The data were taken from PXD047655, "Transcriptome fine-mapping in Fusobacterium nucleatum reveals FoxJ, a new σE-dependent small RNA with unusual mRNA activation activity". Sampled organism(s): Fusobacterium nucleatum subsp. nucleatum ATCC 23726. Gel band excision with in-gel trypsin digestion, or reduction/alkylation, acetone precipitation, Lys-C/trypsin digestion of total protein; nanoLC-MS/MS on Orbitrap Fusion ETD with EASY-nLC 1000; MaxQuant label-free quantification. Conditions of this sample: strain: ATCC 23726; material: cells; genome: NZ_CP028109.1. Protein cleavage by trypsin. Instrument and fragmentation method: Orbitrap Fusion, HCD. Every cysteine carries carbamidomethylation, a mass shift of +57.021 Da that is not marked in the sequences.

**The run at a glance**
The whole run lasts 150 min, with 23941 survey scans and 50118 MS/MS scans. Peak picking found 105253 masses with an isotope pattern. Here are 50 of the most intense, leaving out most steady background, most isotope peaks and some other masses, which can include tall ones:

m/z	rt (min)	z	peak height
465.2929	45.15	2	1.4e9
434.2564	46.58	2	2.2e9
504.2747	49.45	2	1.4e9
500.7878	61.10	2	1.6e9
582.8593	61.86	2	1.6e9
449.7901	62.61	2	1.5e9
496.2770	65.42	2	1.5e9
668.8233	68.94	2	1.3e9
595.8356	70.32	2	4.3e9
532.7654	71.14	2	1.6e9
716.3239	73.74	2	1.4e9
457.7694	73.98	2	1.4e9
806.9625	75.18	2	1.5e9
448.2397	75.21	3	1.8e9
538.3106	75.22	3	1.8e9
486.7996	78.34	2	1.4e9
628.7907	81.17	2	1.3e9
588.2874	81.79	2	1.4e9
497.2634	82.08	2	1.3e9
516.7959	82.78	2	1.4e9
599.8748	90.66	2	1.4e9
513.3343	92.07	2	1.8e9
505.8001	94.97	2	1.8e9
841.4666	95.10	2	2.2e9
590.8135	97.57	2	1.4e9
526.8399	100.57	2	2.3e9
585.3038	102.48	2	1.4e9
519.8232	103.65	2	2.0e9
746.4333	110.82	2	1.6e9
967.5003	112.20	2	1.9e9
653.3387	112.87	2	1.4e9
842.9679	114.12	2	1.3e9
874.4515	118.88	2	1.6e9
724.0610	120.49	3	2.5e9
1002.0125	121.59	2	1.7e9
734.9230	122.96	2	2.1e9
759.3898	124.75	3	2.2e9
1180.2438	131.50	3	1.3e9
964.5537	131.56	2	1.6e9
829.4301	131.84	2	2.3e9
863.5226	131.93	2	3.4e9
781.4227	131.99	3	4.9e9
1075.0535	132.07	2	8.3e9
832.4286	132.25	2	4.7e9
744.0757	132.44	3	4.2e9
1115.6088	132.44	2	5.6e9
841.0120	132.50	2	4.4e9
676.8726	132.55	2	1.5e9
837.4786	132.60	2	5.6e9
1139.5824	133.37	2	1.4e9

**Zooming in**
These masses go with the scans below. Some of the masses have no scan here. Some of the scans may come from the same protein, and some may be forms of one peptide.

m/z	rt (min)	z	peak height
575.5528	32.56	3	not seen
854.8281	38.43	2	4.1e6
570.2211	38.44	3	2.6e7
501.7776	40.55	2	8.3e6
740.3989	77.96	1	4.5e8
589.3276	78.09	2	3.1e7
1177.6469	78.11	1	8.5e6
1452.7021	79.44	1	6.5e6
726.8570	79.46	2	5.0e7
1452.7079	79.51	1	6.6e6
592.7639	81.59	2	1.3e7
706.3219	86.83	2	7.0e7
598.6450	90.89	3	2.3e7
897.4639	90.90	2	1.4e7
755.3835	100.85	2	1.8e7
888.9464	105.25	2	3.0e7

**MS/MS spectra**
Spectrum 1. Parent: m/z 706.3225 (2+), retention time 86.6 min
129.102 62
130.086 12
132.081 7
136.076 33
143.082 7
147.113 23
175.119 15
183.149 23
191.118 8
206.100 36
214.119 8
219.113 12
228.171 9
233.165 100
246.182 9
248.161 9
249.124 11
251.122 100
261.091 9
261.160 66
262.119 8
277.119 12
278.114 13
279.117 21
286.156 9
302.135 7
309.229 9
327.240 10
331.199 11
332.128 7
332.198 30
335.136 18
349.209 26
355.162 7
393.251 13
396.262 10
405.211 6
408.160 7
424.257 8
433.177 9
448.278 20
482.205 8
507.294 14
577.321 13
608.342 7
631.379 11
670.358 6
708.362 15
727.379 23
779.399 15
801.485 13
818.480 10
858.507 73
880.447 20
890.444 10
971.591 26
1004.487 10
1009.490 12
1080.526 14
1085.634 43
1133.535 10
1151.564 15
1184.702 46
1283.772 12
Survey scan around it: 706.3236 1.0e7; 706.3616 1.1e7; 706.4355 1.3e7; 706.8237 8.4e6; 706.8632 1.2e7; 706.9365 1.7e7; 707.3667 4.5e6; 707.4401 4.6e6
Interpretation: MFENYGYNFVK [99%]
Explained peaks: y1 = 147.113 | y2 = 246.182 | y3 = 393.251 | y4 = 507.294 | y5 = 670.358 | y6 = 727.379 | y7 = 890.444 | y8 = 1004.487 | y9 = 1133.535 | b2 = 279.117 | b3 = 408.160 | y1-H2O = 129.102 | y1-NH3 = 130.086 | y2-H2O = 228.171 | a2 = 251.122 | int(NYG) = 335.136 | int(GYNF) = 482.205 | immonium Y = 136.076
Likely co-fragmented peptide: LFAAETAMEVTTK, 2+, precursor 706.36. Ions: y2 = 248.161 | b2 = 261.160 | b3 = 332.198 | y3 = 349.209 | y4 = 448.278 | y5 = 577.321 | y6 = 708.362 | y7 = 779.399 | y8 = 880.447 | y9 = 1009.490 | y10 = 1080.526 | y11 = 1151.564

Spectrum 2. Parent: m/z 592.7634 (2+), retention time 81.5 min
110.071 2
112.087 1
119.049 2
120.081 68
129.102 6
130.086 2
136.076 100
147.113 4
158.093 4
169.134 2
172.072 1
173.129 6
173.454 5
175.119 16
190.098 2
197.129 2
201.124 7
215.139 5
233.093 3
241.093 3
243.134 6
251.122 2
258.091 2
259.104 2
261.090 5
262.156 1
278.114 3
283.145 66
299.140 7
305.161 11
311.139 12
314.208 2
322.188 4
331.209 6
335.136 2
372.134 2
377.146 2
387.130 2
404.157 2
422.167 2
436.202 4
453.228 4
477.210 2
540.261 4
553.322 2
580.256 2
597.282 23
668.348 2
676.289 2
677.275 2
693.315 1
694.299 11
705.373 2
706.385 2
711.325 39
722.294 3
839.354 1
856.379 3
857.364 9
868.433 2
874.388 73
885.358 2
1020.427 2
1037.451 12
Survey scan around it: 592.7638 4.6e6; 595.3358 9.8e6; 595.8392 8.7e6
Interpretation: FYYNGSMFR [99%]
Explained peaks: y1 = 175.119 | y2 = 322.188 | y3 = 453.228 | y4 = 540.261 | y5 = 597.282 | y6 = 711.325 | y7 = 874.388 | y8 = 1037.451 | b2 = 311.139 | y1-NH3 = 158.093 | y2-NH3 = 305.161 | y3-NH3 = 436.202 | y5-NH3 = 580.256 | y6-H2O = 693.315 | y6-NH3 = 694.299 | y7-H2O = 856.379 | y7-NH3 = 857.364 | y8-NH3 = 1020.427 | a2 = 283.145 | int(NG) = 172.072 | int(NGS-H2O) = 241.093 | int(NGS) = 259.104 | int(YN) = 278.114 | int(YNG) = 335.136 | int(YNGS) = 422.167 | immonium R-NH3 = 112.087 | immonium F = 120.081 | immonium Y = 136.076

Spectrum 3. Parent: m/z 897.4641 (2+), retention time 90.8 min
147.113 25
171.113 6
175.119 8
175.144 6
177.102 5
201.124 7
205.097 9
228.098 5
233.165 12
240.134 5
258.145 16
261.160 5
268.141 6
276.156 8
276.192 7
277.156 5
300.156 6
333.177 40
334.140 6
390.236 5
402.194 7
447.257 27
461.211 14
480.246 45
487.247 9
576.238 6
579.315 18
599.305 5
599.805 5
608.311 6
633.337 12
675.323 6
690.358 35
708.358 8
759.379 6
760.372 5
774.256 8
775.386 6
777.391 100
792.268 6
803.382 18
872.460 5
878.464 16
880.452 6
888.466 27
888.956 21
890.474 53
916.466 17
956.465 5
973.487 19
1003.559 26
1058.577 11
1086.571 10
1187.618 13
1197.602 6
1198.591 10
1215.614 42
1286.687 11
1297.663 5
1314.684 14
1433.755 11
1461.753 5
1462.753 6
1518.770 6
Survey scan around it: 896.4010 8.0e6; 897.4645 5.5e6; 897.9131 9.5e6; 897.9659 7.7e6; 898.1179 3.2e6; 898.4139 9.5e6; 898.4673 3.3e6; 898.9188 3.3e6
Interpretation: QREFNQIGLEVFGEK [99%]
Explained peaks: y1 = 147.113 | y2 = 276.156 | y3 = 333.177 | y4 = 480.246 | y5 = 579.315 | y6 = 708.358 | y8 = 878.464 | b5 = 675.323 | b6 = 803.382 | b7 = 916.466 | b8 = 973.487 | b8²⁺ = 487.247 | b9 = 1086.571 | b10 = 1215.614 | b10²⁺ = 608.311 | b11 = 1314.684 | b12 = 1461.753 | b13 = 1518.770 | y2-H2O = 258.145 | b2-NH3 = 268.141 | b8-NH3 = 956.465 | b10-H2O = 1197.602 | b10-NH3 = 1198.591 | b10-H2O²⁺ = 599.305 | b11-NH3 = 1297.663 | a6 = 775.386 | a9 = 1058.577 | a10 = 1187.618 | a11 = 1286.687 | a12 = 1433.755 | p-H2O²⁺ = 888.466 | p-NH3²⁺ = 888.956 | int(IG) = 171.113 | int(FG-CO) = 177.102 | int(FG) = 205.097 | int(GLE) = 300.156 | int(FGE) = 334.140 | b10-H2O²⁺ M+1 = 599.805 | b12 M+1 = 1462.753

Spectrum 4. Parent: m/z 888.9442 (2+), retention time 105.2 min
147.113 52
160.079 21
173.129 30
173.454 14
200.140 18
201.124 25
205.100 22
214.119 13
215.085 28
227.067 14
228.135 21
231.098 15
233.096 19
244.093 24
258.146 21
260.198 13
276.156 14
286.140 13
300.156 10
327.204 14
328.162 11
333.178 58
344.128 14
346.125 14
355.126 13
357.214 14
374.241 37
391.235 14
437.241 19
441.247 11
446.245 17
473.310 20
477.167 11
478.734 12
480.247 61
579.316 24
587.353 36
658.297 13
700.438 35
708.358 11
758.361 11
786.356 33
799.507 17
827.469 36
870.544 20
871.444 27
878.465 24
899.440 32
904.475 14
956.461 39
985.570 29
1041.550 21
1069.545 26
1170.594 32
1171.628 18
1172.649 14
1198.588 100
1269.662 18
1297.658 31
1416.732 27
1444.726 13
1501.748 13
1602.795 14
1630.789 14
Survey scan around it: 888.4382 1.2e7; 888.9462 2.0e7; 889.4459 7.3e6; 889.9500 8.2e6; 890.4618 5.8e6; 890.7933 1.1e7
Against scan 3, the neutral mass is about 17.04 Da lighter. Recurring here: scan 3's y1, y2, y3, y4, y5, y6 and y8. Shifted by that mass, divided by the ion's charge: scan 3's b5 to 658.297, b6 to 786.356, b7 to 899.440, b8 to 956.461, b8²⁺ to 478.734.
Interpretation: [Gln->pyro-Glu]-QREFNQIGLEVFGEK [90%]
Explained peaks: y1 = 147.113 | y2 = 276.156 | y3 = 333.178 | y4 = 480.247 | y5 = 579.316 | y6 = 708.358 | y8 = 878.465 | b5 = 658.297 | b6 = 786.356 | b7 = 899.440 | b8 = 956.461 | b8²⁺ = 478.734 | b9 = 1069.545 | b10 = 1198.588 | b11 = 1297.658 | b12 = 1444.726 | b13 = 1501.748 | b14 = 1630.789 | y2-H2O = 258.146 | a6 = 758.361 | a7 = 871.444 | a9 = 1041.550 | a10 = 1170.594 | a11 = 1269.662 | a12 = 1416.732 | a14 = 1602.795 | int(GLE) = 300.156

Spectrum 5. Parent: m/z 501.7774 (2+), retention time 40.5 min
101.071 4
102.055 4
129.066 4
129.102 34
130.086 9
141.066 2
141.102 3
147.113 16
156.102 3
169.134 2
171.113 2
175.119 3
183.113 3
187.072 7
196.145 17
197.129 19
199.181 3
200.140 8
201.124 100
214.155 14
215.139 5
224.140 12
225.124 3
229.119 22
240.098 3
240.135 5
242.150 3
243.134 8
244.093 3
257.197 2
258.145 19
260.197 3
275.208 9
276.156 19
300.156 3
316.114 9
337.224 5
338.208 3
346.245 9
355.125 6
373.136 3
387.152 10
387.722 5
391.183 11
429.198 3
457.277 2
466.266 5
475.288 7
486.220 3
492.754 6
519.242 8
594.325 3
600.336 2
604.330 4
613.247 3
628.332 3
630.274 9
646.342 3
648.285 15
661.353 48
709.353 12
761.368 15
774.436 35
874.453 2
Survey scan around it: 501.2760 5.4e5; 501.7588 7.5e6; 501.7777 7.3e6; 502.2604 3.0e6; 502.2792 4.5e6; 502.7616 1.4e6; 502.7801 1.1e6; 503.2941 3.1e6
Interpretation: DIIGEEAKK [99%]
Explained peaks: y1 = 147.113 | y2 = 275.208 | y3 = 346.245 | y4 = 475.288 | y5 = 604.330 | y6 = 661.353 | y7 = 774.436 | y7²⁺ = 387.722 | b2 = 229.119 | y1-H2O = 129.102 | y1-NH3 = 130.086 | y2-H2O = 257.197 | y4-H2O = 457.277 | a2 = 201.124 | int(IG) = 171.113 | int(GE) = 187.072 | int(AK) = 200.140 | int(IGE) = 300.156 | int(GEE) = 316.114 | int(GEEA) = 387.152 | int(IGEE) = 429.198 | immonium E = 102.055
Likely co-fragmented peptide: QLLEQDEK, 2+, precursor 501.76. Ions: b2 = 242.150 | y2 = 276.156 | y3 = 391.183 | y4 = 519.242 | y5 = 648.285 | y6 = 761.368 | y7 = 874.453

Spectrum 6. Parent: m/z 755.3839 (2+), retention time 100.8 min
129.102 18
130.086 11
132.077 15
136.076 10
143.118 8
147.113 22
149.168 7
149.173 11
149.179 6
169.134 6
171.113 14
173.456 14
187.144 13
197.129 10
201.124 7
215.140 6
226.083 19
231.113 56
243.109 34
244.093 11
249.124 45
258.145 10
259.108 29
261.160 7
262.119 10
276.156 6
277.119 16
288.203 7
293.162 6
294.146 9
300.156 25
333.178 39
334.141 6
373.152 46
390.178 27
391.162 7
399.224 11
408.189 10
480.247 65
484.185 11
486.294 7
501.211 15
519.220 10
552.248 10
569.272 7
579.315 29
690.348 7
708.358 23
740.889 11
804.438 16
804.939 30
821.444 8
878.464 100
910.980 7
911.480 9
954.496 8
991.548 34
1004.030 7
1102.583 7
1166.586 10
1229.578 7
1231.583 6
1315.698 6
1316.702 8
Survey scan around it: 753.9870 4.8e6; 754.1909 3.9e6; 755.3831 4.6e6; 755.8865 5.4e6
Compared with scan 3, the neutral mass is about 284.16 Da lighter. Recurring here: scan 3's y1, y2, y3, y4, y5, y6 and y8. Moved by the same mass: scan 3's b5 to 391.162 (b3 here), b6 to 519.220 (b4 here).
Interpretation: EFNQIGLEVFGEK [99%]
Explained peaks: y1 = 147.113 | y2 = 276.156 | y3 = 333.178 | y4 = 480.247 | y5 = 579.315 | y6 = 708.358 | y7 = 821.444 | y8 = 878.464 | y9 = 991.548 | b2 = 277.119 | b3 = 391.162 | b4 = 519.220 | y1-H2O = 129.102 | y1-NH3 = 130.086 | y2-H2O = 258.145 | y6-H2O = 690.348 | y10-NH3 = 1102.583 | b2-H2O = 259.108 | b3-H2O = 373.152 | b4-H2O = 501.211 | a2 = 249.124 | int(IG-CO) = 143.118 | int(IG) = 171.113 | int(NQ) = 243.109 | int(FN) = 262.119 | int(GLE) = 300.156 | int(FGE) = 334.141 | int(FNQ) = 390.178 | int(GLEV) = 399.224

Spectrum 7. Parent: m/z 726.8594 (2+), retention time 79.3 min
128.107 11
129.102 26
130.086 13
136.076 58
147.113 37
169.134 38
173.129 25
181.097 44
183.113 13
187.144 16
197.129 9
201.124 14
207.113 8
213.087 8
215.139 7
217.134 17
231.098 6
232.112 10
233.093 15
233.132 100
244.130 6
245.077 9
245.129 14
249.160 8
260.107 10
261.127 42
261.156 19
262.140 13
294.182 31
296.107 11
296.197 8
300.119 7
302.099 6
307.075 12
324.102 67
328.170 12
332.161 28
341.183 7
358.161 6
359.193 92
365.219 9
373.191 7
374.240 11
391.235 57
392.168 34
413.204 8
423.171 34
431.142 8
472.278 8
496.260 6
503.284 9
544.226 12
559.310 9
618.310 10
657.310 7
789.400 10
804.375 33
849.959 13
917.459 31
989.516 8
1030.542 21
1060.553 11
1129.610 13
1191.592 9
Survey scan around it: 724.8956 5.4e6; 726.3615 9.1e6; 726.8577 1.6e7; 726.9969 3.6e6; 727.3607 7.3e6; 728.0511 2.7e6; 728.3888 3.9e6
Interpretation: YCVILGEDELNK [99%]
Explained peaks: y1 = 147.113 | y2 = 261.156 | y3 = 374.240 | y4 = 503.284 | y5 = 618.310 | y7 = 804.375 | y8 = 917.459 | y9 = 1030.542 | y10 = 1129.610 | b2 = 324.102 | b3 = 423.171 | y1-H2O = 129.102 | y1-NH3 = 130.086 | y2-NH3 = 244.130 | a2 = 296.107 | int(GED) = 302.099 | int(DEL) = 358.161 | int(CVI) = 373.191 | int(GEDE) = 431.142 | immonium Y = 136.076
Likely co-fragmented peptide: M[Oxidation]IMASITESIPDK, 2+, precursor 726.36. Ions: b2 = 261.127 | y2 = 262.140 | y3 = 359.193 | b3 = 392.168 | y4 = 472.278 | y5 = 559.310 | y7 = 789.400 | y9 = 989.516 | y10 = 1060.553 | y11 = 1191.592

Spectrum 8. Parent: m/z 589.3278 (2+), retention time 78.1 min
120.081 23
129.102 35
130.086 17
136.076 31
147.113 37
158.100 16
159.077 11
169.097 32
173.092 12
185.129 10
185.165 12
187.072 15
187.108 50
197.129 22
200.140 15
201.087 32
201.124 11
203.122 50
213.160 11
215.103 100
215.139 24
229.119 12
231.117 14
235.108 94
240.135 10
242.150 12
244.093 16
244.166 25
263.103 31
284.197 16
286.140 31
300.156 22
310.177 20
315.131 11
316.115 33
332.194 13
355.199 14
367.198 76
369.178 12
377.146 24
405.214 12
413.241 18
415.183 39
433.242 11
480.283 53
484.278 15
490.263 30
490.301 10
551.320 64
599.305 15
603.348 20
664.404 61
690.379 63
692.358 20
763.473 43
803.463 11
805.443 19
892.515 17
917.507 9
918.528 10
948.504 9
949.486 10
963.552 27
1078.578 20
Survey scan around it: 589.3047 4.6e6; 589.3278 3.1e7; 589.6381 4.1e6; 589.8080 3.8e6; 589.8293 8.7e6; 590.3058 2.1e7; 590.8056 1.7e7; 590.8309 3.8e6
Interpretation: VDAEVIAIGYK [99%]
Explained peaks: y1 = 147.113 | y2 = 310.177 | y3 = 367.198 | y4 = 480.283 | y5 = 551.320 | y6 = 664.404 | y7 = 763.473 | y8 = 892.515 | y9 = 963.552 | y10 = 1078.578 | b2 = 215.103 | b3 = 286.140 | b4 = 415.183 | y1-H2O = 129.102 | y1-NH3 = 130.086 | a2 = 187.108 | int(DA-CO) = 159.077 | int(AE-CO) = 173.092 | int(IA) = 185.129 | int(VI-CO) = 185.165 | int(DA) = 187.072 | int(AE) = 201.087 | int(EV-CO) = 201.124 | int(VI) = 213.160 | int(EV) = 229.119 | int(AIG) = 242.150 | int(VIA) = 284.197 | int(AEV) = 300.156 | int(DAE) = 316.115 | int(AIGY) = 405.214 | int(AEVI) = 413.241 | immonium Y = 136.076
Likely co-fragmented peptide: DFNISLGTNAK, 2+, precursor 590.31. Ions: b2 = 263.103 | y3 = 332.194 | b3 = 377.146 | y4 = 433.242 | y5 = 490.263 | y6 = 603.348 | y7 = 690.379 | y8 = 803.463 | y9 = 917.507

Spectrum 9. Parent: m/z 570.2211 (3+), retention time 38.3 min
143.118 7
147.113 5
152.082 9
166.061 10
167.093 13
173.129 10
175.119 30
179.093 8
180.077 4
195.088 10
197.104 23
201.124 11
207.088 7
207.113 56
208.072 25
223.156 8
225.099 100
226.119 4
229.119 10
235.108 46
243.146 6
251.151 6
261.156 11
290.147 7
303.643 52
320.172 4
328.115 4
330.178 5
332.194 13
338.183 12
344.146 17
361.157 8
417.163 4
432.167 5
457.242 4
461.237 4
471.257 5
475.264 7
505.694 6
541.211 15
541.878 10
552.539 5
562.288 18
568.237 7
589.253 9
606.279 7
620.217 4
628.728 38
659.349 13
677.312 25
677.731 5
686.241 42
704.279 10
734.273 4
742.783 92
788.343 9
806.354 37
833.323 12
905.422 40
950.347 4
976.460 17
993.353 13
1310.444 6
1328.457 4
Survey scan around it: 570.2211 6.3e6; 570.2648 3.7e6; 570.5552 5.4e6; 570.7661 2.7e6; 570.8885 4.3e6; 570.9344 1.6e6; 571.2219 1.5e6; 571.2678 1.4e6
Interpretation: SHLDDMCEDCRDR [99%]
Explained peaks: y1 = 175.119 | y2 = 290.147 | y4 = 606.279 | y4²⁺ = 303.643 | y5²⁺ = 361.157 | y7²⁺ = 505.694 | y9²⁺ = 628.728 | y10²⁺ = 686.241 | y11²⁺ = 742.783 | y12³⁺ = 541.211 | b2 = 225.099 | b3 = 338.183 | b5 = 568.237 | y4-NH3 = 589.253 | y5-NH3 = 704.279 | y6-NH3 = 833.323 | y6-NH3²⁺ = 417.163 | y7-NH3 = 993.353 | y9-NH3²⁺ = 620.217 | y10-NH3²⁺ = 677.731 | y11-NH3²⁺ = 734.273 | b2-H2O = 207.088 | b3-H2O = 320.172 | a2 = 197.104 | int(LD-CO) = 201.124 | int(HL-CO) = 223.156 | int(LD) = 229.119 | int(HL) = 251.151 | int(LDD) = 344.146 | int(DCR) = 432.167
Likely co-fragmented peptide: YAVEDTEANK, 2+, precursor 570.26. Ions: y1 = 147.113 | b2 = 235.108 | y2 = 261.156 | y3 = 332.194 | y4 = 461.237 | y5 = 562.288 | y6 = 677.312 | y7 = 806.354 | y8 = 905.422 | y9 = 976.460

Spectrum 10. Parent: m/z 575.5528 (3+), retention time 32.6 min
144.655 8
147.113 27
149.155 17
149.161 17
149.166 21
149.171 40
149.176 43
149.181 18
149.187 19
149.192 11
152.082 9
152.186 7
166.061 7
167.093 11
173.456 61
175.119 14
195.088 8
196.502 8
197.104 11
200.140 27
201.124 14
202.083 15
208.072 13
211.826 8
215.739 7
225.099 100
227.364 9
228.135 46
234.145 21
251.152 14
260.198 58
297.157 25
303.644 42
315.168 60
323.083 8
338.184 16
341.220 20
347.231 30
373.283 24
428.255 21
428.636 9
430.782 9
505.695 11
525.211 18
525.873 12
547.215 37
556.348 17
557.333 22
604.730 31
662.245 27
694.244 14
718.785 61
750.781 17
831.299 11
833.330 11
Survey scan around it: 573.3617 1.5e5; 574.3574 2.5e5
Against scan 9, this peptide measures about 16.00 Da heavier. Shared peaks include that scan's b2, b3, y1, y4²⁺ and y7²⁺. Shifted by that mass, divided by the ion's charge: scan 9's y10²⁺ to 694.244, y11²⁺ to 750.781.
Interpretation: SHLDDM[Oxidation]CEDCRDR [90%]
Explained peaks: y1 = 175.119 | y4²⁺ = 303.644 | y7²⁺ = 505.695 | y10²⁺ = 694.244 | y11²⁺ = 750.781 | b2 = 225.099 | b3 = 338.184 | y6-NH3 = 833.330 | y10-CH4SO²⁺ = 662.245 | y11-CH4SO²⁺ = 718.785 | a2 = 197.104

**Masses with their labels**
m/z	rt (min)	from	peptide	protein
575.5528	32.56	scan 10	SHLDDM[Oxidation]CEDCRDR	hisS
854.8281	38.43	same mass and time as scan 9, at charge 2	SHLDDMCEDCRDR	hisS
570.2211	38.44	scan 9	SHLDDMCEDCRDR	hisS
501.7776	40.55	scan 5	DIIGEEAKK	hisS
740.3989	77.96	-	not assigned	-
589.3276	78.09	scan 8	VDAEVIAIGYK	hisS
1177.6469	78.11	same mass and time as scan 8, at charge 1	VDAEVIAIGYK	hisS
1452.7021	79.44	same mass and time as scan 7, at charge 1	YCVILGEDELNK	a variant or close relative of hisS
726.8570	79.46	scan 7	YCVILGEDELNK	a variant or close relative of hisS
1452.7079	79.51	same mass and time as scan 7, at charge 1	YCVILGEDELNK	a variant or close relative of hisS
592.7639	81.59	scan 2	FYYNGSMFR	hisS
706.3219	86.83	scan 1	MFENYGYNFVK	hisS
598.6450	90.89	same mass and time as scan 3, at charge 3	QREFNQIGLEVFGEK	hisS
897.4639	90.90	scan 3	QREFNQIGLEVFGEK	hisS
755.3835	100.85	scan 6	EFNQIGLEVFGEK	hisS
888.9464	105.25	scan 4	[Gln->pyro-Glu]-QREFNQIGLEVFGEK	hisS

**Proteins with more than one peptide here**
- Scans 1, 2, 3, 4, 5, 6, 7, 8, 9 and 10: 8 peptides of Histidine--tRNA ligase (hisS, Q8RGJ5) or of its close relatives.